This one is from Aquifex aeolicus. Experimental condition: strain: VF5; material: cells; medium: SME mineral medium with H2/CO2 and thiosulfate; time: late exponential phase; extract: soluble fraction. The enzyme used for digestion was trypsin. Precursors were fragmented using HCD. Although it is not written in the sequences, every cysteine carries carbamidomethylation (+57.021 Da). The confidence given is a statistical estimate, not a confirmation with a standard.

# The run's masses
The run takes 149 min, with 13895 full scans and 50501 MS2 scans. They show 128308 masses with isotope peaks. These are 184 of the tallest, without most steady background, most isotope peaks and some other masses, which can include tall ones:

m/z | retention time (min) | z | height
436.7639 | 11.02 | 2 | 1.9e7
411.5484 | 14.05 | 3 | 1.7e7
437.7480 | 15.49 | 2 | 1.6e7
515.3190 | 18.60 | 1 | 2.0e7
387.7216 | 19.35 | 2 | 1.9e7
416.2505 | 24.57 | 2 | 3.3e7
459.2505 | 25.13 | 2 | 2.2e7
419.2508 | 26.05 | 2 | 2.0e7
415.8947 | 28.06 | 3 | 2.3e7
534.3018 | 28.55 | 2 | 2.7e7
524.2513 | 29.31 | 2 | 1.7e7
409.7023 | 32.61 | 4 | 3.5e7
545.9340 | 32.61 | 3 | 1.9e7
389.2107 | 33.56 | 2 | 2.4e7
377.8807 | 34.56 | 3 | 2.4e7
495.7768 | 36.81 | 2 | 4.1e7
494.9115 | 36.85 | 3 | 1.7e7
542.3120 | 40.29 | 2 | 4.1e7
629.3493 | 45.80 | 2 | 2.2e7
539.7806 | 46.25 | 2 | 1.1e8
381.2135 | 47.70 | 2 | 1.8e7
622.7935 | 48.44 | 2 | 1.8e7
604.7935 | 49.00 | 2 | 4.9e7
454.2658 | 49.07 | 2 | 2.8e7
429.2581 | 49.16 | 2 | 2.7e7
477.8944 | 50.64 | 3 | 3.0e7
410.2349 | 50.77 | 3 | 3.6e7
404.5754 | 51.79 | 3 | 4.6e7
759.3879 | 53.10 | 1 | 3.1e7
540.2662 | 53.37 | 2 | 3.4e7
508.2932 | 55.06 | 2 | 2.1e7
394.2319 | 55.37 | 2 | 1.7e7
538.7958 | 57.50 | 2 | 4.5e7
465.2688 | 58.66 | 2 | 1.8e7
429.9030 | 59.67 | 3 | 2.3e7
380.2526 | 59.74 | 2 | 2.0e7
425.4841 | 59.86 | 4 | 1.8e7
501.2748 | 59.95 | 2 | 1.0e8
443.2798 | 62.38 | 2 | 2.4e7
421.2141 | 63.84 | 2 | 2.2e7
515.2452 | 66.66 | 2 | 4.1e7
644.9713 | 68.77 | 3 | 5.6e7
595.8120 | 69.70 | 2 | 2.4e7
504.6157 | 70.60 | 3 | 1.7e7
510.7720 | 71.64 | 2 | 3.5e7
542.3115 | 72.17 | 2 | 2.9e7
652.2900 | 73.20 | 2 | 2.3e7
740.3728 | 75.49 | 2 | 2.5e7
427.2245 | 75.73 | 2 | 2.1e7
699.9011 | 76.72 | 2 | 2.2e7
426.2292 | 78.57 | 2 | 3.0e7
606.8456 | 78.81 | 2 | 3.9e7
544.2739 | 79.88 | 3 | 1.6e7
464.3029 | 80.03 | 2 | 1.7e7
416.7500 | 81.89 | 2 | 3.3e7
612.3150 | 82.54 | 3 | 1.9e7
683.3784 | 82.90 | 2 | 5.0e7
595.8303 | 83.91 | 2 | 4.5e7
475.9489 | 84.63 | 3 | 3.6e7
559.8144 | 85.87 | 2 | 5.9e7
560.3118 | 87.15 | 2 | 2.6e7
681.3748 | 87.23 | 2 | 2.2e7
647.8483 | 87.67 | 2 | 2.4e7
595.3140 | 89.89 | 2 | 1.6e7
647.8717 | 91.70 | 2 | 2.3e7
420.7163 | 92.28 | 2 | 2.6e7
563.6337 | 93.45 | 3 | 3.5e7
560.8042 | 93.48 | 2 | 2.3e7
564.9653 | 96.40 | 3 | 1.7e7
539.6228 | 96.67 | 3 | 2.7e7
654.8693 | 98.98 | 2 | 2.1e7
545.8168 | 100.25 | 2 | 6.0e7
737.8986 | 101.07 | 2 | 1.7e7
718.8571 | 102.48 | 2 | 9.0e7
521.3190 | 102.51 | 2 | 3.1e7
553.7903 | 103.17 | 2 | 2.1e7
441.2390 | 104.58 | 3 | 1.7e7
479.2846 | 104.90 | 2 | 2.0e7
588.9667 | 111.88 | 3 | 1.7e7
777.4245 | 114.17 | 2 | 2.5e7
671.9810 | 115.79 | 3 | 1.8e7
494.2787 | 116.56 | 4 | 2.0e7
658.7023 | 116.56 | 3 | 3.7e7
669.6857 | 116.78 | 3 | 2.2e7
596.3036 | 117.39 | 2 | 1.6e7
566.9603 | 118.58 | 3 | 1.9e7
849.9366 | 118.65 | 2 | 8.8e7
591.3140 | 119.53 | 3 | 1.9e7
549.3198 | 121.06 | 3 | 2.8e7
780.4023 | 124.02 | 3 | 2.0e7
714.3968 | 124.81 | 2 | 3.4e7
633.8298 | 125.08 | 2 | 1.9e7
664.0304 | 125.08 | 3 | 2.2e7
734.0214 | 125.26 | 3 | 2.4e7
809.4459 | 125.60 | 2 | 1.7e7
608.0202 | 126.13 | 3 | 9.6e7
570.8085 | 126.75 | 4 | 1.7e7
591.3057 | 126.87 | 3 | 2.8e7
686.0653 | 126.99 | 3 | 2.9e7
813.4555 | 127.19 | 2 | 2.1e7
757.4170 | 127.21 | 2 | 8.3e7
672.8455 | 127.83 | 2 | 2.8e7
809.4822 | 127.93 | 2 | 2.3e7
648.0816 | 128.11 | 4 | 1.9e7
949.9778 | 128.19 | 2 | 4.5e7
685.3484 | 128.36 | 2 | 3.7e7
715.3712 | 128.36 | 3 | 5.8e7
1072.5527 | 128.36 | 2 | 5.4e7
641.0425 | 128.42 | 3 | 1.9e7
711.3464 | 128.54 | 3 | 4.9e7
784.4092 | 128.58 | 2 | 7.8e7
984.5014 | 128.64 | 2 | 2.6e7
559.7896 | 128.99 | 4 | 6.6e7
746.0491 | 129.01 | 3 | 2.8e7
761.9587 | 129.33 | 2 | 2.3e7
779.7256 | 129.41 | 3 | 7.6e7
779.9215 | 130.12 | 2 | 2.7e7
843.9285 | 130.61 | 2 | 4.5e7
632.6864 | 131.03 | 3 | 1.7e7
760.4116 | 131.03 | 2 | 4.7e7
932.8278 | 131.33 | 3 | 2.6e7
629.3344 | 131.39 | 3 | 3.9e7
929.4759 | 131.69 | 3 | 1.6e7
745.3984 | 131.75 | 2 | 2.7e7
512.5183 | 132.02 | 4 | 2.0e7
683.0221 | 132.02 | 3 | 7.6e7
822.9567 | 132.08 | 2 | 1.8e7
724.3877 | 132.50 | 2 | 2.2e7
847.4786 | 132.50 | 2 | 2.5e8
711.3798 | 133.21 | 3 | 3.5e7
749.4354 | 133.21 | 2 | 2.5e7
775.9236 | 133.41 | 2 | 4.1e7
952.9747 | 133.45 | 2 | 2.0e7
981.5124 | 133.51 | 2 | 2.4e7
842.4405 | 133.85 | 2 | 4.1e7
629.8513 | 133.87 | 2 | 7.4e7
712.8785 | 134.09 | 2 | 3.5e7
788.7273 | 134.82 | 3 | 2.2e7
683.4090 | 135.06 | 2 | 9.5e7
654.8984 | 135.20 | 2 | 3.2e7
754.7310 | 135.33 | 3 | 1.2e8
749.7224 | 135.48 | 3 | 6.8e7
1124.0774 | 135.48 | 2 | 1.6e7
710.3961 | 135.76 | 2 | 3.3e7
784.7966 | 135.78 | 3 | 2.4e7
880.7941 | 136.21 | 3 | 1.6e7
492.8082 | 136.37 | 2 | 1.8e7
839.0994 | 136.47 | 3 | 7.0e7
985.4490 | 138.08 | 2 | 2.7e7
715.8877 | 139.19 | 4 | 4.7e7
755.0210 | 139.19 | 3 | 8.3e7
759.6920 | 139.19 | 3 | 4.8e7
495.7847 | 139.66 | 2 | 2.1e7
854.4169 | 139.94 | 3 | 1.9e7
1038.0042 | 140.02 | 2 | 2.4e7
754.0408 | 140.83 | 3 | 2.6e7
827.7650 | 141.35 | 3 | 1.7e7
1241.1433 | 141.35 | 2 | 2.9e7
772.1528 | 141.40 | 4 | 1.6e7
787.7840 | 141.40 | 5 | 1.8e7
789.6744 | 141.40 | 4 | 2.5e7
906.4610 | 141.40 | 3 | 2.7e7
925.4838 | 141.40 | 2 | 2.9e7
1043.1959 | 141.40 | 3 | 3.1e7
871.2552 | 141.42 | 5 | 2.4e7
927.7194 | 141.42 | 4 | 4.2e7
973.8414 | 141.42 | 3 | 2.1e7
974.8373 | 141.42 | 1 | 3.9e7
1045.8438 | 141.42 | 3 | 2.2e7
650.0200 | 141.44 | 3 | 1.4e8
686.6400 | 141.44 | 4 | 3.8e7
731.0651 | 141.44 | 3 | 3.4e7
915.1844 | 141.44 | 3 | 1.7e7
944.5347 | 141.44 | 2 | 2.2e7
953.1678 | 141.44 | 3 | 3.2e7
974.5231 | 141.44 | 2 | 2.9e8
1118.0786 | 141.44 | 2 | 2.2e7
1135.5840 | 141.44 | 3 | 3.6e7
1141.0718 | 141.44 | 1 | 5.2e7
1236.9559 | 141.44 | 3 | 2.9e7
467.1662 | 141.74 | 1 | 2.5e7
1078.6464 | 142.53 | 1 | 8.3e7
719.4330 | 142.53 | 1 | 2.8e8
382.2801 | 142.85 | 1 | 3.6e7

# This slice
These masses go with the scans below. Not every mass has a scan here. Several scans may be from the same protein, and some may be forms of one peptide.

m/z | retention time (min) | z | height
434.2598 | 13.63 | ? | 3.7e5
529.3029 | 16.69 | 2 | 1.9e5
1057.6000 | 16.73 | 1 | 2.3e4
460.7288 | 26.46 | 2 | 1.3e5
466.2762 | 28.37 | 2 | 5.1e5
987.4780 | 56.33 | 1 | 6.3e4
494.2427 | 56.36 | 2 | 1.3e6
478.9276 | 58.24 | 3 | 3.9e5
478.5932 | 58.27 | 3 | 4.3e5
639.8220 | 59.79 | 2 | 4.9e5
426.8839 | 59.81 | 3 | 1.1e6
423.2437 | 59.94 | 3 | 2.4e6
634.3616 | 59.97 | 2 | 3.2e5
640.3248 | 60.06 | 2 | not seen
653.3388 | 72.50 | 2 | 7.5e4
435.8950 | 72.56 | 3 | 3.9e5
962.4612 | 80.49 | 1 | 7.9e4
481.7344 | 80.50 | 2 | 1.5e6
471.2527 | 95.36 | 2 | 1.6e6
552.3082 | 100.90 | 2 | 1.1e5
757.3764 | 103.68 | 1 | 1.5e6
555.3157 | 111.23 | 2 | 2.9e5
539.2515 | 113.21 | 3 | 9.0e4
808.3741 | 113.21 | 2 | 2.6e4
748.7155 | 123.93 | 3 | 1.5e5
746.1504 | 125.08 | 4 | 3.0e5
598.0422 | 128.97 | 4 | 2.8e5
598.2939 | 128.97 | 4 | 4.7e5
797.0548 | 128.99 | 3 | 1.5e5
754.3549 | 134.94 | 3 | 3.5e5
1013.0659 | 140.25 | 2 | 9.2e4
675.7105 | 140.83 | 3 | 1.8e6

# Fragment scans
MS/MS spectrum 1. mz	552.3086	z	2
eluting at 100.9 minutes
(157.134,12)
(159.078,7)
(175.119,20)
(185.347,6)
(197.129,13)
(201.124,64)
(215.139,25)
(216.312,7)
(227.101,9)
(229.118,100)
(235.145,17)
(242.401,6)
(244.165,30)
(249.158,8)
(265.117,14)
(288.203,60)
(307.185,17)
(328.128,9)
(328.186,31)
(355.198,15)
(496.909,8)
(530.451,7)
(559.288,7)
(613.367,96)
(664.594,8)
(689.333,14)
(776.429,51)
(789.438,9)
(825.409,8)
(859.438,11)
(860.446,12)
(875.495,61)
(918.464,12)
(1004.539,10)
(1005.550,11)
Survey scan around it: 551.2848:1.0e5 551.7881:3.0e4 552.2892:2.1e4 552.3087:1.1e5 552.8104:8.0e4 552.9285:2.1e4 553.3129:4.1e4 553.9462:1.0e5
Candidate peptides: {"VEVYPIDLR": "99%"}
Annotation:
| m/z | ion |
|---|---|
| 175.119 | y1 |
| 288.203 | y2 |
| 613.367 | y5 |
| 307.185 | y5++ |
| 776.429 | y6 |
| 875.495 | y7 |
| 1004.539 | y8 |
| 229.118 | b2 |
| 328.186 | b3 |
| 201.124 | a2 |
| 1005.550 | y8 M+1 |

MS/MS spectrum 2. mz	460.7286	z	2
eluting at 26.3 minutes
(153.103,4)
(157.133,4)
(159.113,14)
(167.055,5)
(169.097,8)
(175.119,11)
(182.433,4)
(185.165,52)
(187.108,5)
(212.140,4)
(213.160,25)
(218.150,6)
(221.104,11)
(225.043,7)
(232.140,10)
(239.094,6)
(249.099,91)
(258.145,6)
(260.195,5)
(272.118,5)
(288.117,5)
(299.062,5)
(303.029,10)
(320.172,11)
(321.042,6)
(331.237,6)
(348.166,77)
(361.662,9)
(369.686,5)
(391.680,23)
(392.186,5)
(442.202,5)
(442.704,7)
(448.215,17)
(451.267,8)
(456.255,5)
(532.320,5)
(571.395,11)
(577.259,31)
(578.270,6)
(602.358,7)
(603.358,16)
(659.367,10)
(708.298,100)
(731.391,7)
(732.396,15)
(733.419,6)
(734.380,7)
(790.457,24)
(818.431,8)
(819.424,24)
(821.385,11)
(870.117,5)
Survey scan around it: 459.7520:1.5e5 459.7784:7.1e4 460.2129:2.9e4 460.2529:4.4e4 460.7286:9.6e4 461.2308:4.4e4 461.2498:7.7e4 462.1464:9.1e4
Candidate peptides: {"VIMESEGR": "99%"}
Annotation:
| m/z | ion |
|---|---|
| 175.119 | y1 |
| 232.140 | y2 |
| 448.215 | y4 |
| 577.259 | y5 |
| 708.298 | y6 |
| 821.385 | y7 |
| 213.160 | b2 |
| 185.165 | a2 |

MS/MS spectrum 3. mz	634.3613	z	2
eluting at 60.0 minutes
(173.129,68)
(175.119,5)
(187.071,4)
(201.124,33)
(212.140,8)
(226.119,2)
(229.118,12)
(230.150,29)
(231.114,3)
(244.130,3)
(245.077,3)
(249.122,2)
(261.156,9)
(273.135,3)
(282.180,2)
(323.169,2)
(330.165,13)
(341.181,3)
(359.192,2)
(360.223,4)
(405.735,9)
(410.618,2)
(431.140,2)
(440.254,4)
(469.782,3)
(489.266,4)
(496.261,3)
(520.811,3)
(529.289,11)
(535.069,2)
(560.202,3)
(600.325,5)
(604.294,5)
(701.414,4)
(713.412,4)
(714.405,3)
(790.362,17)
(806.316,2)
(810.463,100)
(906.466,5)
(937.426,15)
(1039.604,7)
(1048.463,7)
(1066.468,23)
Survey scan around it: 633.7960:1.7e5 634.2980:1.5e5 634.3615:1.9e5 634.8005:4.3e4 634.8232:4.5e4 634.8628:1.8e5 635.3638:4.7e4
Candidate peptides: {"VETKPLAPAWR": "99%"}
Annotation:
| m/z | ion |
|---|---|
| 175.119 | y1 |
| 529.289 | y4 |
| 600.325 | y5 |
| 713.412 | y6 |
| 810.463 | y7 |
| 405.735 | y7++ |
| 469.782 | y8++ |
| 1039.604 | y9 |
| 229.118 | b2 |
| 330.165 | b3 |
| 440.254 | b4-H2O |
| 201.124 | a2 |
| 212.140 | internal-TK-H2O |
| 230.150 | internal-TK |
| 282.180 | internal-PLA |
| 341.181 | internal-ETK-H2O |
| 359.192 | internal-ETK |
Probably mixed in: TVEFGEDEVNK, charge 2, m/z 633.80; its peaks: y2 261.156, y3 360.223, y4 489.266, y5 604.294, y7 790.362, y8 937.426, y9 1066.468

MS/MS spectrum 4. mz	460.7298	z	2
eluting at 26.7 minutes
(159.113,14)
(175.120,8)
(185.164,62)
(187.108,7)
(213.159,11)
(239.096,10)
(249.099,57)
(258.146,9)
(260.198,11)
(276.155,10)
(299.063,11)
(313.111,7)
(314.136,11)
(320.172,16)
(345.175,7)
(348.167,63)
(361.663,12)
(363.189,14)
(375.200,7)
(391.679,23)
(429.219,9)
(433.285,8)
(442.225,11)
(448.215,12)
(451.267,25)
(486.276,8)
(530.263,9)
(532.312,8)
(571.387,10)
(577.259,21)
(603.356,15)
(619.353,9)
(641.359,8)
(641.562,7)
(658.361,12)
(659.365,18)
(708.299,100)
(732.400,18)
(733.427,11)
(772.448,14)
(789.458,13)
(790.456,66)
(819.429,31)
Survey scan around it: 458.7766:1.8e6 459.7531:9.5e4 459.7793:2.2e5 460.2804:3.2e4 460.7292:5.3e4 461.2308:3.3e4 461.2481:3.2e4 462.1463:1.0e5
Same precursor as scan 2 and at about the same time. The peaks in common include scan 2's b2, y1, y4, y5 and y6.
Candidate peptides: {"VIMESEGR": "98%"}
Annotation:
| m/z | ion |
|---|---|
| 175.120 | y1 |
| 448.215 | y4 |
| 577.259 | y5 |
| 708.299 | y6 |
| 213.159 | b2 |
| 185.164 | a2 |

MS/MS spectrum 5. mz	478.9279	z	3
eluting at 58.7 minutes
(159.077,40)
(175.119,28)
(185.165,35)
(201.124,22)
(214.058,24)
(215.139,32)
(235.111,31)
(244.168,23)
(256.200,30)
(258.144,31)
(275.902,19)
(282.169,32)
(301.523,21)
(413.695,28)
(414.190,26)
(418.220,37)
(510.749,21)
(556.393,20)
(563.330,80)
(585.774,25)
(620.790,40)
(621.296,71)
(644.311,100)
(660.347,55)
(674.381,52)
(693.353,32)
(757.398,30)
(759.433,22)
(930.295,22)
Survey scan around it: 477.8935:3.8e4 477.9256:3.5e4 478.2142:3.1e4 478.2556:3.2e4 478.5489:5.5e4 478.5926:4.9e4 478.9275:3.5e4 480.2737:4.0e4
Candidate peptides: {"NRFPELNPYRK via the M+1 peak": "99%"}
Annotation:
| m/z | ion |
|---|---|
| 563.330 | y4 |
| 282.169 | y4++ |
| 418.220 | b3 |
| 644.311 | b5 |
| 757.398 | b6 |
| 660.347 | y5-NH3 |

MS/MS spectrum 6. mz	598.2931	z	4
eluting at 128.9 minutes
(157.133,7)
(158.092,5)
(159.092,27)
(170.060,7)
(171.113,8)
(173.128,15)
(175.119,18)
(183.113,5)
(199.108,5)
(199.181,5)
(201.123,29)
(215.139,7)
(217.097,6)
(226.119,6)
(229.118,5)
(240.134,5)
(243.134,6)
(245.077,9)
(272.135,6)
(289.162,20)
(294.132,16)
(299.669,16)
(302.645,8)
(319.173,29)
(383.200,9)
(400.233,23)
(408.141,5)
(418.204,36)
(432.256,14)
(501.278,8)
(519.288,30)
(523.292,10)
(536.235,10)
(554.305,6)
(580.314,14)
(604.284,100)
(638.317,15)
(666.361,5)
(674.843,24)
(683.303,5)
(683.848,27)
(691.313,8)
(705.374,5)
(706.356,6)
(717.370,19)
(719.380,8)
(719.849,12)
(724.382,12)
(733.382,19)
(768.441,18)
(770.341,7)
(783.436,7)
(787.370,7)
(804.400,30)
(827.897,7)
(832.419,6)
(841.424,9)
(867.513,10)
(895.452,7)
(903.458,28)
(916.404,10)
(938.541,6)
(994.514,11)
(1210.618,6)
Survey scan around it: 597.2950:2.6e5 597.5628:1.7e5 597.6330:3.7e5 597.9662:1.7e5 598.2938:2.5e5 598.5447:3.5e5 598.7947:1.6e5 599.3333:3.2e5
Candidate peptides: {"KQSTMDLVKEDYFSIWENR via the M+1 peak": "99%"}
Annotation:
| m/z | ion |
|---|---|
| 175.119 | y1 |
| 289.162 | y2 |
| 418.204 | y3 |
| 604.284 | y4 |
| 302.645 | y4++ |
| 717.370 | y5 |
| 691.313 | b6 |
| 804.400 | b7 |
| 903.458 | b8 |
| 638.317 | b11++ |
| 719.849 | b12++ |
| 158.092 | y1-NH3 |
| 272.135 | y2-NH3 |
| 294.132 | y4-NH3++ |
| 841.424 | y13-NH3++ |
| 240.134 | b2-NH3 |
| 787.370 | b7-NH3 |
| 827.897 | b14-H2O++ |
| 173.128 | internal-SI-CO |
| 183.113 | internal-SI-H2O |
| 201.123 | internal-SI |
| 229.118 | internal-DL |
| 245.077 | internal-ED |
| 408.141 | internal-EDY |
| 536.235 | internal-KEDY |
| 159.092 | imm. W |

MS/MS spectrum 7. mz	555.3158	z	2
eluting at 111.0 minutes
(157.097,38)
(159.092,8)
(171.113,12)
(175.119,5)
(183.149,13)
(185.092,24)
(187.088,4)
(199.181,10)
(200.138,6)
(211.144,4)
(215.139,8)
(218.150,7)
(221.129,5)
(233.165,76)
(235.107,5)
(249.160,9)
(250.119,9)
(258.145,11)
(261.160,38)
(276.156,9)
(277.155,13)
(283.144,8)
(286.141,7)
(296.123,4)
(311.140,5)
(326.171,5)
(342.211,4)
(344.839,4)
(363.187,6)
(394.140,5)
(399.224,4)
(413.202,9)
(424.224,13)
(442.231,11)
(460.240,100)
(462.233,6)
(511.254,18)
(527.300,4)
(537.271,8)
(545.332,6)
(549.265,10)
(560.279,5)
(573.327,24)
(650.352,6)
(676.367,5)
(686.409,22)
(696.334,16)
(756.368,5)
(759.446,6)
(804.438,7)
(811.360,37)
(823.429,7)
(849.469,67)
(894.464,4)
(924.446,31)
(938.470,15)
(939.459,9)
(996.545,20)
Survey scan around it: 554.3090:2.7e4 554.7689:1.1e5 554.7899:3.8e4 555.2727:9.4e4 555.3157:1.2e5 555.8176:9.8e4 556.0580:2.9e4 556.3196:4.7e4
Candidate peptides: {"IFYLLPSEK": "99%"}
Annotation:
| m/z | ion |
|---|---|
| 276.156 | y2 |
| 363.187 | y3 |
| 460.240 | y4 |
| 573.327 | y5 |
| 686.409 | y6 |
| 849.469 | y7 |
| 996.545 | y8 |
| 261.160 | b2 |
| 424.224 | b3 |
| 258.145 | y2-H2O |
| 442.231 | y4-H2O |
| 233.165 | a2 |
| 183.149 | internal-LP-CO |
| 211.144 | internal-LP |
| 249.160 | internal-YL-CO |
| 277.155 | internal-YL |
| 283.144 | internal-FY-CO |
| 311.140 | internal-FY |
Probably mixed in: SPLDFSWEK, charge 2, m/z 554.77; its peaks: b2 185.092, b4 413.202, y3 462.233, y4 549.265, y5 696.334, y6 811.360, y7 924.446

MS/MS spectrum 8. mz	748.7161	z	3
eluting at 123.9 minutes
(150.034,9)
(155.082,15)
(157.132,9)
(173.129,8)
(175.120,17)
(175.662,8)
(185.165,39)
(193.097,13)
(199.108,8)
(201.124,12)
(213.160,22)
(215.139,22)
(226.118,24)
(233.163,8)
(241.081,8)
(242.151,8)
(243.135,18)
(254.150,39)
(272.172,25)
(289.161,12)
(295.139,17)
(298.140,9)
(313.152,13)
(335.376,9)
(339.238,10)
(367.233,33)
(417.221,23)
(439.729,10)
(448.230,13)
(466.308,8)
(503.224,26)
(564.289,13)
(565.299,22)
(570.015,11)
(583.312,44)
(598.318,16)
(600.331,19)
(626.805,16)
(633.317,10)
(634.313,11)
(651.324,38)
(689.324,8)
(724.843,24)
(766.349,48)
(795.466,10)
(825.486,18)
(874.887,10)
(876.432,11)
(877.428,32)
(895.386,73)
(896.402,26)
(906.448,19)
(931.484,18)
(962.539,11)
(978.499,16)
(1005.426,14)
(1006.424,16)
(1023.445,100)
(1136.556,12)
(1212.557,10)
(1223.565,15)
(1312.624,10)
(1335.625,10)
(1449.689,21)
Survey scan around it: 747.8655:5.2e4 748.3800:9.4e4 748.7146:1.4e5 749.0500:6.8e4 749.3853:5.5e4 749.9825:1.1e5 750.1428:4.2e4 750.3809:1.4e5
Candidate peptides: {"VLPGVLSEPQSIQEDSFQNR via the M+1 peak": "99%"}
Annotation:
| m/z | ion |
|---|---|
| 175.120 | y1 |
| 289.161 | y2 |
| 417.221 | y3 |
| 564.289 | y4 |
| 651.324 | y5 |
| 766.349 | y6 |
| 895.386 | y7 |
| 1023.445 | y8 |
| 1136.556 | y9 |
| 1223.565 | y10 |
| 724.843 | y12++ |
| 213.160 | b2 |
| 367.233 | b4 |
| 466.308 | b5 |
| 795.466 | b8 |
| 633.317 | y5-H2O |
| 1005.426 | y8-H2O |
| 1006.424 | y8-NH3 |
| 503.224 | y8-H2O++ |
| 185.165 | a2 |
| 339.238 | a4 |
| 155.082 | internal-PG |
| 173.129 | internal-LS-CO |
| 201.124 | internal-LS |
| 226.118 | internal-PQ |
| 242.151 | internal-IQ |
| 254.150 | internal-PGV |
| 295.139 | internal-PQS-H2O |
| 313.152 | internal-PQS |
| 583.312 | internal-PGVLSE |

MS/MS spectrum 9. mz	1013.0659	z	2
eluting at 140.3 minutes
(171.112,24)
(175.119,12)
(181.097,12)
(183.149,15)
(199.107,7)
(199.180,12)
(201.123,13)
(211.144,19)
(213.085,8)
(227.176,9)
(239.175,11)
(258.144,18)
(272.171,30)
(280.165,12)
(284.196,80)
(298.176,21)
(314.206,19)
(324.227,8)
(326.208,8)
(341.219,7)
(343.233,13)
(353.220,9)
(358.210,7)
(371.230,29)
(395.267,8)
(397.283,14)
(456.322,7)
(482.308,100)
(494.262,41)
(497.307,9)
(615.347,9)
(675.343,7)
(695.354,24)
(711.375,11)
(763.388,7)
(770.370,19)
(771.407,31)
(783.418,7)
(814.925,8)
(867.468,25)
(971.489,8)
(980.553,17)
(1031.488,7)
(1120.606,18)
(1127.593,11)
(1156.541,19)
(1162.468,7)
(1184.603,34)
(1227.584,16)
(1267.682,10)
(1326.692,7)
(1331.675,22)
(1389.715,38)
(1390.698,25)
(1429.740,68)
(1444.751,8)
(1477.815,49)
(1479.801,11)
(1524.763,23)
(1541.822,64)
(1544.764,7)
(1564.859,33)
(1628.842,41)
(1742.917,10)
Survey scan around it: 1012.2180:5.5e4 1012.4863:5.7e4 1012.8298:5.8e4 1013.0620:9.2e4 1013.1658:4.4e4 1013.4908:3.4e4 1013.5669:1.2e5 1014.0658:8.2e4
Candidate peptides: {"GIIISPLFGM[+15.9949]LGVNDPIPR": "99%"}
Annotation:
| m/z | ion |
|---|---|
| 175.119 | y1 |
| 272.171 | y2 |
| 482.308 | y4 |
| 711.375 | y6 |
| 867.468 | y8 |
| 980.553 | y9 |
| 1127.593 | y10 |
| 1184.603 | y11 |
| 1331.675 | y12 |
| 1444.751 | y13 |
| 1541.822 | y14 |
| 771.407 | y14++ |
| 1628.842 | y15 |
| 814.925 | y15++ |
| 171.112 | b2 |
| 284.196 | b3 |
| 397.283 | b4 |
| 1120.606 | y11-CH4SO |
| 1267.682 | y12-CH4SO |
| 1477.815 | y14-CH4SO |
| 183.149 | internal-PL-CO |
| 199.180 | internal-II-CO |
| 201.123 | internal-IS |
| 211.144 | internal-PL |
| 213.085 | internal-DP |
| 227.176 | internal-II |
| 280.165 | internal-ISP-H2O |
| 298.176 | internal-ISP |
| 314.206 | internal-IIS |
| 358.210 | internal-PLF |
Probably mixed in: IVAGVGVPQLTAIMEAASAAR, charge 2, m/z 1013.06; its peaks: b4 341.219, b6 497.307, y7 675.343, y14 1429.740

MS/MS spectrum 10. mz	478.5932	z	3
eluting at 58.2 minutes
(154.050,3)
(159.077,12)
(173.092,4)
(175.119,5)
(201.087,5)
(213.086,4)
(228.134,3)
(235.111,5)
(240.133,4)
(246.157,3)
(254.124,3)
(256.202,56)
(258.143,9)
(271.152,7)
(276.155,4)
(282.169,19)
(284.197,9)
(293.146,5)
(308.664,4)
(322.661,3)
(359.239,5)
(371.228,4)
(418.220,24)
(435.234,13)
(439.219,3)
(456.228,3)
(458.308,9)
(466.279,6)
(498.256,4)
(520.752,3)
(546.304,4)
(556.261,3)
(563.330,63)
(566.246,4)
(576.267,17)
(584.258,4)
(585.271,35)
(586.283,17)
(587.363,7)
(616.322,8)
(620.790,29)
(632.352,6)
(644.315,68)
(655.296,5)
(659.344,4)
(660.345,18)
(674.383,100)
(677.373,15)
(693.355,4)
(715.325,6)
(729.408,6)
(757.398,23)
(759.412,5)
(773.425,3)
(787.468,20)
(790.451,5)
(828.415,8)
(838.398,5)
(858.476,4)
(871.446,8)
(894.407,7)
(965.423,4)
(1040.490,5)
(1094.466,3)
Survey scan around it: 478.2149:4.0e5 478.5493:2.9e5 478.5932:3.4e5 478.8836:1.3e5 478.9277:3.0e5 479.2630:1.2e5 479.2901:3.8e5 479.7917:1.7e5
Candidate peptides: {"NRFPELNPYRK": "99%"}
Annotation:
| m/z | ion |
|---|---|
| 466.279 | y3 |
| 563.330 | y4 |
| 282.169 | y4++ |
| 677.373 | y5 |
| 790.451 | y6 |
| 271.152 | b2 |
| 418.220 | b3 |
| 258.143 | b4++ |
| 644.315 | b5 |
| 322.661 | b5++ |
| 757.398 | b6 |
| 871.446 | b7 |
| 546.304 | y4-NH3 |
| 660.345 | y5-NH3 |
| 773.425 | y6-NH3 |
| 254.124 | b2-NH3 |
| 616.322 | a5 |
| 729.408 | a6 |

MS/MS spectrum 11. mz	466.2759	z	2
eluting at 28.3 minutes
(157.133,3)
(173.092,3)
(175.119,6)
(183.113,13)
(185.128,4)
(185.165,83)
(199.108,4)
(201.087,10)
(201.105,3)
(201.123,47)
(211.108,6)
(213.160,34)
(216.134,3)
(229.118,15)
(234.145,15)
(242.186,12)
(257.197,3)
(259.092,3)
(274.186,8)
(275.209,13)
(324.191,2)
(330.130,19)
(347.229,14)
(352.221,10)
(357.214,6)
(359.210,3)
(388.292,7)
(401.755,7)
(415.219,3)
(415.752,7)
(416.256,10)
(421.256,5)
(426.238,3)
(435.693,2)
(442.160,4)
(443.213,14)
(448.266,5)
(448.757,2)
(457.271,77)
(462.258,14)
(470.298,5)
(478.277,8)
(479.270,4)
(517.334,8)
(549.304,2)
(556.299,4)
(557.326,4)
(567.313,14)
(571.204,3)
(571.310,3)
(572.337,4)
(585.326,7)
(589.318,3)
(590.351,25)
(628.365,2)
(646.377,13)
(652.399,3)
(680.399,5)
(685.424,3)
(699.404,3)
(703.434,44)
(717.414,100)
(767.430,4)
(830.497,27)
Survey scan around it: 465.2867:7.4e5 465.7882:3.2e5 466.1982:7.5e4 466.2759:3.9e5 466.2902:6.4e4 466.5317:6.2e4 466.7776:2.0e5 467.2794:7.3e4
Candidate peptides: {"EVLKDISK": "99%"}
Annotation:
| m/z | ion |
|---|---|
| 234.145 | y2 |
| 347.229 | y3 |
| 462.258 | y4 |
| 590.351 | y5 |
| 703.434 | y6 |
| 352.221 | y6++ |
| 401.755 | y7++ |
| 229.118 | b2 |
| 470.298 | b4 |
| 585.326 | b5 |
| 216.134 | y2-H2O |
| 572.337 | y5-H2O |
| 685.424 | y6-H2O |
| 211.108 | b2-H2O |
| 324.191 | b3-H2O |
| 567.313 | b5-H2O |
| 680.399 | b6-H2O |
| 767.430 | b7-H2O |
| 201.123 | a2 |
| 557.326 | a5 |
| 457.271 | prec-H2O++ |
| 242.186 | internal-LK |
| 357.214 | internal-LKD |
Probably mixed in: VLAEELKK, charge 2, m/z 465.29; its peaks: b2 213.160, y2 275.209, y3 388.292, y4 517.334, y5 646.377, y6 717.414, y7 830.497

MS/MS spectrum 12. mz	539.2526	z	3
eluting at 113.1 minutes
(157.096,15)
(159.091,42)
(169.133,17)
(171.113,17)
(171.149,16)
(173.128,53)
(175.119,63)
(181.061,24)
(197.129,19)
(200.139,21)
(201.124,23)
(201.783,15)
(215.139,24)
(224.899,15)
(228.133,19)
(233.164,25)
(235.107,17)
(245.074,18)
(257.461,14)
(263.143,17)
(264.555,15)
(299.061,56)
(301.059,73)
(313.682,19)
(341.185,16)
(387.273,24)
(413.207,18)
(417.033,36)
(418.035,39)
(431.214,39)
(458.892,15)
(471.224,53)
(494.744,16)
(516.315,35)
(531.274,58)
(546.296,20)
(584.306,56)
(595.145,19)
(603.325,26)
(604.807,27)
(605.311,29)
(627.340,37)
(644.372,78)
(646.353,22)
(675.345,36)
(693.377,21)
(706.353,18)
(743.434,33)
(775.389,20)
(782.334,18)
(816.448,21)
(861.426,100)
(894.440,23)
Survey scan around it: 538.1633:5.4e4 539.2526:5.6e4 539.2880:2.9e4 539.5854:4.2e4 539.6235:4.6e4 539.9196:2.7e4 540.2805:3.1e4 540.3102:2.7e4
Candidate peptides: {"EDYFSIWENREK": "90%"}
Annotation:
| m/z | ion |
|---|---|
| 546.296 | y4 |
| 675.345 | y5 |
| 861.426 | y6 |
| 431.214 | y6++ |
| 531.274 | y8++ |
| 604.807 | y9++ |
| 245.074 | b2 |
| 159.091 | imm. W |
| 605.311 | y9++ M+1 |

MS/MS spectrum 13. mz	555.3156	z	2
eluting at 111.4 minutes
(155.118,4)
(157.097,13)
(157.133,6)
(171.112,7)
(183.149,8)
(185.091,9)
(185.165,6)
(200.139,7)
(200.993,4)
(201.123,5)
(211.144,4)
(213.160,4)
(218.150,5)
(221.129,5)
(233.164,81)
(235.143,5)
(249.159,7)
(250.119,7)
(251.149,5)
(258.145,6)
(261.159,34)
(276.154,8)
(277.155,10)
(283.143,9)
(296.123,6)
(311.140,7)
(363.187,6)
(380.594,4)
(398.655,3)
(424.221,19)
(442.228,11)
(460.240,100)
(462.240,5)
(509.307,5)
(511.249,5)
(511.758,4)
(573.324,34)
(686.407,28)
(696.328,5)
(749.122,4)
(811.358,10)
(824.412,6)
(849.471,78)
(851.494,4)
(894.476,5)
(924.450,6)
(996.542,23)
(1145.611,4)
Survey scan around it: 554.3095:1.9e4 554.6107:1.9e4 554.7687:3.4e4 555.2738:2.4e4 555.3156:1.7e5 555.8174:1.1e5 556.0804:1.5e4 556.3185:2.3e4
The same precursor as scan 7 and at about the same time. Shared peaks include scan 7's b3, y2, y3, y4, y5, y6, y7 and y8.
Candidate peptides: {"IFYLLPSEK": "99%"}
Annotation:
| m/z | ion |
|---|---|
| 276.154 | y2 |
| 363.187 | y3 |
| 460.240 | y4 |
| 573.324 | y5 |
| 686.407 | y6 |
| 849.471 | y7 |
| 996.542 | y8 |
| 261.159 | b2 |
| 424.221 | b3 |
| 258.145 | y2-H2O |
| 442.228 | y4-H2O |
| 233.164 | a2 |
| 157.097 | internal-PS-CO |
| 183.149 | internal-LP-CO |
| 185.091 | internal-PS |
| 211.144 | internal-LP |
| 249.159 | internal-YL-CO |
| 277.155 | internal-YL |
| 283.143 | internal-FY-CO |
| 311.140 | internal-FY |

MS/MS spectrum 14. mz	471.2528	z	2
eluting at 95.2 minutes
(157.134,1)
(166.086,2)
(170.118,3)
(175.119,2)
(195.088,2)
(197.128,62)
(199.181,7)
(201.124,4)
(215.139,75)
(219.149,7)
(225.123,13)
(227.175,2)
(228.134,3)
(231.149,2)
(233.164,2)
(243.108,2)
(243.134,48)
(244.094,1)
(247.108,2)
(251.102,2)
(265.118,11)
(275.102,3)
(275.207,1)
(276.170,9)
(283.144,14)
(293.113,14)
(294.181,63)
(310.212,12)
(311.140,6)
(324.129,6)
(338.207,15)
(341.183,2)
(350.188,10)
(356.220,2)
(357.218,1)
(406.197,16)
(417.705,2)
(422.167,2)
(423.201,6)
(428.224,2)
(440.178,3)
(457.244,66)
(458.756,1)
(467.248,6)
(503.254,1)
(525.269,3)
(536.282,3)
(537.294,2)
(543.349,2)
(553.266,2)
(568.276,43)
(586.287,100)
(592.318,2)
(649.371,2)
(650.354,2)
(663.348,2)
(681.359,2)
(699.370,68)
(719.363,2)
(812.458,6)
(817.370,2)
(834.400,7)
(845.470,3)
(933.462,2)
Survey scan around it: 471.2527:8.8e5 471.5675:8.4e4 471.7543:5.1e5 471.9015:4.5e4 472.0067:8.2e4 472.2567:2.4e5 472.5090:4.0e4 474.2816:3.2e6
Candidate peptides: {"ELIEYFK": "99%"}
Annotation:
| m/z | ion |
|---|---|
| 294.181 | y2 |
| 457.244 | y3 |
| 586.287 | y4 |
| 699.370 | y5 |
| 350.188 | y5++ |
| 812.458 | y6 |
| 243.134 | b2 |
| 356.220 | b3 |
| 276.170 | y2-H2O |
| 568.276 | y4-H2O |
| 681.359 | y5-H2O |
| 341.183 | y5-H2O++ |
| 225.123 | b2-H2O |
| 338.207 | b3-H2O |
| 467.248 | b4-H2O |
| 215.139 | a2 |
| 199.181 | internal-LI-CO |
| 227.175 | internal-LI |
| 265.118 | internal-EY-CO |
| 275.102 | internal-EY-H2O |
| 283.144 | internal-YF-CO |
| 293.113 | internal-EY |
| 311.140 | internal-YF |
| 406.197 | internal-IEY |
| 440.178 | internal-EYF |
| 553.266 | internal-IEYF |

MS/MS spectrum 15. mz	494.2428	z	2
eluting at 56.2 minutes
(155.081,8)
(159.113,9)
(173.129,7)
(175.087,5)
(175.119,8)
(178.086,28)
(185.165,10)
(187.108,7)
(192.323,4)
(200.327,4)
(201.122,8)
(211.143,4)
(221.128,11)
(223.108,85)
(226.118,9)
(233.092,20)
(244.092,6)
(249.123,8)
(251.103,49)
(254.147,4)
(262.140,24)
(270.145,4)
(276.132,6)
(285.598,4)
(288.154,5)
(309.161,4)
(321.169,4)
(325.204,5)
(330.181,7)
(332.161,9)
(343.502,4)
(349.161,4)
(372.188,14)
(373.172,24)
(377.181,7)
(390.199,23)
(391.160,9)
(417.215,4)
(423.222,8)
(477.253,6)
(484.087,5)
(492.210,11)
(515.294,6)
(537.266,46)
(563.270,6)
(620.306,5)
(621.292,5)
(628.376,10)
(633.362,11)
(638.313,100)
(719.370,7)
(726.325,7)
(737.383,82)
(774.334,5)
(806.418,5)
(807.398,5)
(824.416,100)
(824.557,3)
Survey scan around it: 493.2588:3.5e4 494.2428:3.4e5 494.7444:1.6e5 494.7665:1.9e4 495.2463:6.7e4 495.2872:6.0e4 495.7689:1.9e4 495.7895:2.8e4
Candidate peptides: {"YSVTFQDK": "99%"}
Annotation:
| m/z | ion |
|---|---|
| 262.140 | y2 |
| 390.199 | y3 |
| 537.266 | y4 |
| 638.313 | y5 |
| 737.383 | y6 |
| 824.416 | y7 |
| 251.103 | b2 |
| 372.188 | y3-H2O |
| 373.172 | y3-NH3 |
| 620.306 | y5-H2O |
| 621.292 | y5-NH3 |
| 719.370 | y6-H2O |
| 233.092 | b2-H2O |
| 332.161 | b3-H2O |
| 223.108 | a2 |
| 159.113 | internal-SV-CO |
| 173.129 | internal-VT-CO |
| 187.108 | internal-SV |
| 201.122 | internal-VT |
| 221.128 | internal-TF-CO |
| 244.092 | internal-QD |
| 249.123 | internal-TF |
| 270.145 | internal-SVT-H2O |
| 276.132 | internal-FQ |
| 288.154 | internal-SVT |
| 377.181 | internal-TFQ |
| 391.160 | internal-FQD |
| 492.210 | internal-TFQD |

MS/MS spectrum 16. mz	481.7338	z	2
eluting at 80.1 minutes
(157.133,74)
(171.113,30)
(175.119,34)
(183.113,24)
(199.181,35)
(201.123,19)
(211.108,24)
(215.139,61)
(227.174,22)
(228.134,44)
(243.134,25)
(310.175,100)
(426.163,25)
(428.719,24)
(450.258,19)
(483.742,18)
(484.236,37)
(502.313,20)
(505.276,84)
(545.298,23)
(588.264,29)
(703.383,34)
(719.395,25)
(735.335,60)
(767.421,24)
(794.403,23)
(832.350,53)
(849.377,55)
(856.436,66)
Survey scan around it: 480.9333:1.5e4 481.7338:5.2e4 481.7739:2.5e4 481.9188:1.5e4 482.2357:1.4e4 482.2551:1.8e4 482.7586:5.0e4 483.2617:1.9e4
Candidate peptides: {"INFYDYK": "98%"}
Annotation:
| m/z | ion |
|---|---|
| 310.175 | y2 |
| 588.264 | y4 |
| 735.335 | y5 |
| 849.377 | y6 |
| 228.134 | b2 |
| 832.350 | y6-NH3 |
| 211.108 | b2-NH3 |
| 426.163 | internal-FYD |

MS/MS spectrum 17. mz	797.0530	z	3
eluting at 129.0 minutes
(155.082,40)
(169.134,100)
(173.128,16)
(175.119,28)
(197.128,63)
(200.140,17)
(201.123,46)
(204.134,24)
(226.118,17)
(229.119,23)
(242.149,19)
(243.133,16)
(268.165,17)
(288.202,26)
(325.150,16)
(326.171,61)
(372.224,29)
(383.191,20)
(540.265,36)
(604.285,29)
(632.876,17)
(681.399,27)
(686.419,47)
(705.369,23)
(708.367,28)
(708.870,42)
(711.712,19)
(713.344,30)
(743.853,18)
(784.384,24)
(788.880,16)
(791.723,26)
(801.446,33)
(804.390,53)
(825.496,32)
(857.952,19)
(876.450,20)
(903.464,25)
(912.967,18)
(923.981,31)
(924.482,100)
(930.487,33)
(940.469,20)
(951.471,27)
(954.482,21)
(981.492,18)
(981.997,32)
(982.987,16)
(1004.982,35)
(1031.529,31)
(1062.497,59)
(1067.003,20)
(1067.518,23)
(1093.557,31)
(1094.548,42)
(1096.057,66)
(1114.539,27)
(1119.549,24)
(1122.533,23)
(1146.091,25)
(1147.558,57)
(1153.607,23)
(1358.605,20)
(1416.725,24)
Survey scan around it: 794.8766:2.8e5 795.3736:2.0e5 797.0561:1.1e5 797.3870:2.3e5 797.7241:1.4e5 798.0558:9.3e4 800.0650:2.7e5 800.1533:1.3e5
Candidate peptides: {"KQSTMDLVKEDYFSIWENR": "90%"}
Annotation:
| m/z | ion |
|---|---|
| 175.119 | y1 |
| 604.285 | y4 |
| 951.471 | y7 |
| 1114.539 | y8 |
| 1358.605 | y10 |
| 743.853 | y11++ |
| 1067.003 | y17++ |
| 804.390 | b7 |
| 903.464 | b8 |
| 784.384 | b13-H2O++ |

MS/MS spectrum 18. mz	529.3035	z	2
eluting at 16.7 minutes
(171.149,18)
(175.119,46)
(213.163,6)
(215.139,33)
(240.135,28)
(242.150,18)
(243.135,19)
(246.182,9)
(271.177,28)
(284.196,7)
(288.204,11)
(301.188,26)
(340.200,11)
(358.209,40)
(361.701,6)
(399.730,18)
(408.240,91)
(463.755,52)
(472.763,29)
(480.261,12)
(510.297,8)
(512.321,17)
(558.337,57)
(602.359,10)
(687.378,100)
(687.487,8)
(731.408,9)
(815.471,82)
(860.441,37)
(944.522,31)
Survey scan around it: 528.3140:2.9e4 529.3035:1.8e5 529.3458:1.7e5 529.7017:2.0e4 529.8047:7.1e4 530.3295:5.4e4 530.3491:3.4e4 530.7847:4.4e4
Candidate peptides: {"IEKEGNVIR": "99%"}
Annotation:
| m/z | ion |
|---|---|
| 175.119 | y1 |
| 288.204 | y2 |
| 558.337 | y5 |
| 687.378 | y6 |
| 815.471 | y7 |
| 408.240 | y7++ |
| 944.522 | y8 |
| 472.763 | y8++ |
| 243.135 | b2 |
| 271.177 | y2-NH3 |
| 399.730 | y7-NH3++ |
| 463.755 | y8-H2O++ |
| 215.139 | a2 |

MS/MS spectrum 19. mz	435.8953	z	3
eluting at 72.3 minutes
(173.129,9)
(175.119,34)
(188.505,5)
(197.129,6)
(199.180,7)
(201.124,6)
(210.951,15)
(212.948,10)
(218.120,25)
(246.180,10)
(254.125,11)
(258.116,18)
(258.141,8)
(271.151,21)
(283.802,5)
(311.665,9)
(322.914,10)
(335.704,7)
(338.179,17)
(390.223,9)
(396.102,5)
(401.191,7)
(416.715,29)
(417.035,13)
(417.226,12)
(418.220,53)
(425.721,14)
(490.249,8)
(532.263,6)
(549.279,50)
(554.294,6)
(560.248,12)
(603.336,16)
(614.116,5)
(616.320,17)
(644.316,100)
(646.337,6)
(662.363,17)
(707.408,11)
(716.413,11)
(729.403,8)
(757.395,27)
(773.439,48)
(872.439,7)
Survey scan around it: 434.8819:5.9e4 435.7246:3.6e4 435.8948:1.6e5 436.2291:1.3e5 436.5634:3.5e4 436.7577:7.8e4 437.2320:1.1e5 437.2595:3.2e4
Compared with scan 10, this peptide measures about 128.09 Da lighter. Recurring here: that scan's b2, b3, b4++, b5 and b6. Shifted by that mass, divided by the ion's charge: that scan's y3 to 338.179 (y2 here), y4++ to 218.120 (y3++ here), y5 to 549.279 (y4 here), y6 to 662.363 (y5 here).
Candidate peptides: {"NRFPELNPYR": "99%"}
Annotation:
| m/z | ion |
|---|---|
| 175.119 | y1 |
| 338.179 | y2 |
| 218.120 | y3++ |
| 549.279 | y4 |
| 662.363 | y5 |
| 271.151 | b2 |
| 418.220 | b3 |
| 258.141 | b4++ |
| 644.316 | b5 |
| 757.395 | b6 |
| 417.226 | y3-H2O |
| 254.125 | b2-NH3 |
| 401.191 | b3-NH3 |
| 390.223 | a3 |
| 616.320 | a5 |
| 729.403 | a6 |

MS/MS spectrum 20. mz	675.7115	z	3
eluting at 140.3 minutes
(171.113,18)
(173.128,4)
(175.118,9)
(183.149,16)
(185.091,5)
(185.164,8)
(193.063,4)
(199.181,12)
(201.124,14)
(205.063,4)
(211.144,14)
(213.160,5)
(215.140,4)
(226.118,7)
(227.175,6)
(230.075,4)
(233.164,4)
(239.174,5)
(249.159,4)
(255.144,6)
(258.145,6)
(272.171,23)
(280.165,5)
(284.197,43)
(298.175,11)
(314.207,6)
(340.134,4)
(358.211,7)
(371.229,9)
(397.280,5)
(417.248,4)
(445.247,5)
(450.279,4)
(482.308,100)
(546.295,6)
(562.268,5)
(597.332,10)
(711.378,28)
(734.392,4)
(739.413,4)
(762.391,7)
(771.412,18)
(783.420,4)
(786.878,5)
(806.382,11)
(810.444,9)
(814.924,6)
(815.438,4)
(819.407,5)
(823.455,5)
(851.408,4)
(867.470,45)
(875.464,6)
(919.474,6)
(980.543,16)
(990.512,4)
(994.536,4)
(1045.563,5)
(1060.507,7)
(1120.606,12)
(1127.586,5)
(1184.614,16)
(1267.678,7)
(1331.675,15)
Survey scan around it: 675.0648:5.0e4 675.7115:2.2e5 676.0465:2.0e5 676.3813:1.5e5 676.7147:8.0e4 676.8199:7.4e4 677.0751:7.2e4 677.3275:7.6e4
Same neutral mass as scan 9, in a different charge state and at about the same time. Shared peaks include scan 9's y6, y8, y9, y10, y11, y12, y14++ and y15++.
Candidate peptides: {"GIIISPLFGM[+15.9949]LGVNDPIPR": "99%"}
Annotation:
| m/z | ion |
|---|---|
| 175.118 | y1 |
| 272.171 | y2 |
| 482.308 | y4 |
| 597.332 | y5 |
| 711.378 | y6 |
| 810.444 | y7 |
| 867.470 | y8 |
| 980.543 | y9 |
| 1127.586 | y10 |
| 1184.614 | y11 |
| 1331.675 | y12 |
| 771.412 | y14++ |
| 814.924 | y15++ |
| 171.113 | b2 |
| 284.197 | b3 |
| 397.280 | b4 |
| 1045.563 | b10 |
| 255.144 | y2-NH3 |
| 1120.606 | y11-CH4SO |
| 1267.678 | y12-CH4SO |
| 739.413 | y14-CH4SO++ |
| 173.128 | internal-IS-CO |
| 183.149 | internal-PL-CO |
| 185.091 | internal-SP |
| 199.181 | internal-II-CO |
| 201.124 | internal-IS |
| 205.063 | internal-GM[+15.9949] |
| 211.144 | internal-PL |
| 227.175 | internal-II |
| 230.075 | internal-ND |
| 280.165 | internal-ISP-H2O |
| 298.175 | internal-ISP |
| 314.207 | internal-IIS |
| 358.211 | internal-PLF |
| 445.247 | internal-SPLF |
| 562.268 | internal-PLFGM[+15.9949] |

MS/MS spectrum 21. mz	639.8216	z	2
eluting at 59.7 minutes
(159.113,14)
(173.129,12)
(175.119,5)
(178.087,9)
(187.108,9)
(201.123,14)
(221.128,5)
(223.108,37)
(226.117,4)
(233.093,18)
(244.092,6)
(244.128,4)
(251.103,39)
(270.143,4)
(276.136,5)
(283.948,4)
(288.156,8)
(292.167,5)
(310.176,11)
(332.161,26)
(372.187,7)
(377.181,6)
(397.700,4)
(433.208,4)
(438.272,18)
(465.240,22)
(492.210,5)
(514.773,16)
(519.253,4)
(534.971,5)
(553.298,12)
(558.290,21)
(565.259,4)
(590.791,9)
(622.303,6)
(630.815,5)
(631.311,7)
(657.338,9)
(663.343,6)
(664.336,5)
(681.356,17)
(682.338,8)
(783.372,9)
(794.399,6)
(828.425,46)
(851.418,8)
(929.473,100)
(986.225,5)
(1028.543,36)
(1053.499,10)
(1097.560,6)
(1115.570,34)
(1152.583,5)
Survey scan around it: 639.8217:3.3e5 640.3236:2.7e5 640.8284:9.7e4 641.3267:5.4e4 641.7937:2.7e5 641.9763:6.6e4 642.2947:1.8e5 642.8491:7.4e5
Relative to scan 15, the neutral mass is about 291.16 Da heavier. The peaks in common include that scan's b2. Moved by the same mass: that scan's y2 to 553.298 (y4 here), y3 to 681.356 (y5 here), y4 to 828.425 (y6 here), y5 to 929.473 (y7 here), y6 to 1028.543 (y8 here).
Candidate peptides: {"YSVTFQDKYK": "99%"}
Annotation:
| m/z | ion |
|---|---|
| 310.176 | y2 |
| 438.272 | y3 |
| 553.298 | y4 |
| 681.356 | y5 |
| 828.425 | y6 |
| 929.473 | y7 |
| 465.240 | y7++ |
| 1028.543 | y8 |
| 514.773 | y8++ |
| 1115.570 | y9 |
| 558.290 | y9++ |
| 251.103 | b2 |
| 292.167 | y2-H2O |
| 663.343 | y5-H2O |
| 664.336 | y5-NH3 |
| 1097.560 | y9-H2O |
| 233.093 | b2-H2O |
| 332.161 | b3-H2O |
| 433.208 | b4-H2O |
| 223.108 | a2 |
| 630.815 | prec-H2O++ |
| 631.311 | prec-NH3++ |
| 159.113 | internal-SV-CO |
| 173.129 | internal-VT-CO |
| 187.108 | internal-SV |
| 201.123 | internal-VT |
| 244.092 | internal-QD |
| 244.128 | internal-DK |
| 270.143 | internal-SVT-H2O |
| 276.136 | internal-FQ |
| 288.156 | internal-SVT |
| 372.187 | internal-QDK |
| 377.181 | internal-TFQ |
| 492.210 | internal-TFQD |
| 519.253 | internal-FQDK |

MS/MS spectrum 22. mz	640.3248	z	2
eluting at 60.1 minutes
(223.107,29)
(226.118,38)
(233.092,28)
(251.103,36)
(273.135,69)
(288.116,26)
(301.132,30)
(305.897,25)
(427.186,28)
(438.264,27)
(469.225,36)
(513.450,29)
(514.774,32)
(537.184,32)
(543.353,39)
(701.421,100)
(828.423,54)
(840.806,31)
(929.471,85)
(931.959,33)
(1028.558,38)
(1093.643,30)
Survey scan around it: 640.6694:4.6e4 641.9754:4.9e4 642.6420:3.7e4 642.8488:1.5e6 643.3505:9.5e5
Candidate peptides: {"YSVTFQDKYK via the M+1 peak": "90%"}
Annotation:
| m/z | ion |
|---|---|
| 438.264 | y3 |
| 828.423 | y6 |
| 929.471 | y7 |
| 514.774 | y8++ |
| 251.103 | b2 |
| 233.092 | b2-H2O |
| 223.107 | a2 |

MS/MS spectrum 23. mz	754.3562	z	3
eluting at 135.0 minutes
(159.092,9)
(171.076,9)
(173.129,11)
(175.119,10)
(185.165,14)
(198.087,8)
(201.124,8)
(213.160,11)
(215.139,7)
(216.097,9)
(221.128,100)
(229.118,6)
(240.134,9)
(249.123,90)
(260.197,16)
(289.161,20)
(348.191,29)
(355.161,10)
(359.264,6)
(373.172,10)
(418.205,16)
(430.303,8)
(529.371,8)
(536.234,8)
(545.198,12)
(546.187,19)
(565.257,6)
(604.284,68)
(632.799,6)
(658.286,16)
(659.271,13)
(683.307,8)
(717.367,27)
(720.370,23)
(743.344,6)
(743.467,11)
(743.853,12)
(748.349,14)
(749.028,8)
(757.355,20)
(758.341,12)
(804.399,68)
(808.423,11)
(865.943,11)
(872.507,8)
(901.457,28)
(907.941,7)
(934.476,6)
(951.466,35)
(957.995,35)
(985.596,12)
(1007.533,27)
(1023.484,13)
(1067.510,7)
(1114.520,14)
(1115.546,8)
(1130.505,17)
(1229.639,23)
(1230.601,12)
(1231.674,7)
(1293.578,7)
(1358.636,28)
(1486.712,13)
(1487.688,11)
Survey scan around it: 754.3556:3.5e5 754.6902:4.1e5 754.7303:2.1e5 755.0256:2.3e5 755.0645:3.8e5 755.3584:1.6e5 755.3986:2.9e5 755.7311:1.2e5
Compared with scan 17, this peptide measures about 128.09 Da lighter. The peaks in common include that scan's y1, y4, y7, y8 and y11++.
Candidate peptides: {"QSTMDLVKEDYFSIWENR": "99%"}
Annotation:
| m/z | ion |
|---|---|
| 175.119 | y1 |
| 289.161 | y2 |
| 418.205 | y3 |
| 604.284 | y4 |
| 717.367 | y5 |
| 804.399 | y6 |
| 951.466 | y7 |
| 1114.520 | y8 |
| 743.853 | y11++ |
| 1023.484 | y16++ |
| 216.097 | b2 |
| 198.087 | b2-H2O |
| 545.198 | b5-H2O |
| 546.187 | b5-NH3 |
| 658.286 | b6-H2O |
| 659.271 | b6-NH3 |
| 757.355 | b7-H2O |
| 758.341 | b7-NH3 |
| 1130.505 | b10-NH3 |
| 565.257 | b10-H2O++ |
| 748.349 | prec-H2O+++ |
| 173.129 | internal-SI-CO |
| 185.165 | internal-LV-CO |
| 201.124 | internal-SI |
| 213.160 | internal-LV |
| 229.118 | internal-DL |
| 355.161 | internal-KED-H2O |
| 373.172 | internal-KED |
| 536.234 | internal-KEDY |
| 159.092 | imm. W |
Probably mixed in: TFVLADEKEDELEDVVAVLK, charge 3, m/z 754.73; its peaks: b2 249.123, y2 260.197, b3 348.191, y3 359.264, y4 430.303, y5 529.371, y7 743.467, y8 872.507, y9 985.596

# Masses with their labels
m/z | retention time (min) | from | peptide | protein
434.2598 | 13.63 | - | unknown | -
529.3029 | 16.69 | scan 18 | IEKEGNVIR | Uncharacterized protein (O66885)
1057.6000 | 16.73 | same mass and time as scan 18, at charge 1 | IEKEGNVIR | Uncharacterized protein (O66885)
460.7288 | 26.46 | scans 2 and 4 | VIMESEGR | Uncharacterized protein (O66885)
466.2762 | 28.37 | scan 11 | EVLKDISK | Uncharacterized protein (O66885)
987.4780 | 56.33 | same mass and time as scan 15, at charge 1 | YSVTFQDK | Uncharacterized protein (O66885)
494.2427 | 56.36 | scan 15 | YSVTFQDK | Uncharacterized protein (O66885)
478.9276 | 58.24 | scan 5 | NRFPELNPYRK via the M+1 peak | Uncharacterized protein (O66885)
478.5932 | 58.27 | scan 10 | NRFPELNPYRK | Uncharacterized protein (O66885)
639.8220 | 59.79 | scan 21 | YSVTFQDKYK | Uncharacterized protein (O66885)
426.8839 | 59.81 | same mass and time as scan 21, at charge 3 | YSVTFQDKYK | Uncharacterized protein (O66885)
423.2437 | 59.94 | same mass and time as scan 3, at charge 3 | VETKPLAPAWR | Uncharacterized protein (O66885)
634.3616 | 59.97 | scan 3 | VETKPLAPAWR | Uncharacterized protein (O66885)
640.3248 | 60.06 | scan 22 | YSVTFQDKYK via the M+1 peak | Uncharacterized protein (O66885)
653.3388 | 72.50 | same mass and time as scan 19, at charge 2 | NRFPELNPYR | Uncharacterized protein (O66885)
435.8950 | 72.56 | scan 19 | NRFPELNPYR | Uncharacterized protein (O66885)
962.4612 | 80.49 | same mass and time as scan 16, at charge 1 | INFYDYK | Uncharacterized protein (O66885)
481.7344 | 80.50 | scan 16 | INFYDYK | Uncharacterized protein (O66885)
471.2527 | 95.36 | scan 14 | ELIEYFK | Uncharacterized protein (O66885)
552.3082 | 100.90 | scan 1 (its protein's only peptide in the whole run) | VEVYPIDLR | trmD (rests on one peptide)
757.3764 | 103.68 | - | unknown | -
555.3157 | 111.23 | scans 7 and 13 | IFYLLPSEK | Uncharacterized protein (O66885)
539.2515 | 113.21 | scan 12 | EDYFSIWENREK | Uncharacterized protein (O66885)
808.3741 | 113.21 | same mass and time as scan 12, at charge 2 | EDYFSIWENREK | Uncharacterized protein (O66885)
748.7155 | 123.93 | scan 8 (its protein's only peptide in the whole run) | VLPGVLSEPQSIQEDSFQNR via the M+1 peak | trmD (rests on one peptide)
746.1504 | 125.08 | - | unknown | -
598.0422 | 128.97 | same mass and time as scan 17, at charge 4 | KQSTMDLVKEDYFSIWENR | Uncharacterized protein (O66885)
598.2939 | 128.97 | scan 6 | KQSTMDLVKEDYFSIWENR via the M+1 peak | Uncharacterized protein (O66885)
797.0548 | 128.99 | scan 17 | KQSTMDLVKEDYFSIWENR | Uncharacterized protein (O66885)
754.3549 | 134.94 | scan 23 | QSTMDLVKEDYFSIWENR | Uncharacterized protein (O66885)
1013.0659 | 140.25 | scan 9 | GIIISPLFGM[+15.9949]LGVNDPIPR | Uncharacterized protein (O66885)
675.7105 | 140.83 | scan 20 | GIIISPLFGM[+15.9949]LGVNDPIPR | Uncharacterized protein (O66885)

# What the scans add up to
- Scans 1 and 8: 2 peptides of tRNA (guanine-N(1)-)-methyltransferase (trmD, O67463). These scans cover residues 36-44 and 156-175 of its 257 residues.
- Scans 2, 3, 4, 5, 6, 7, 9, 10, 11, 12, 13, 14, 15, 16, 17, 18, 19, 20, 21, 22 and 23: 15 peptides of Uncharacterized protein (aq_644, O66885). These scans cover residues 2-60, 87-115, 125-132, 199-205 and 209-225 of its 227 residues.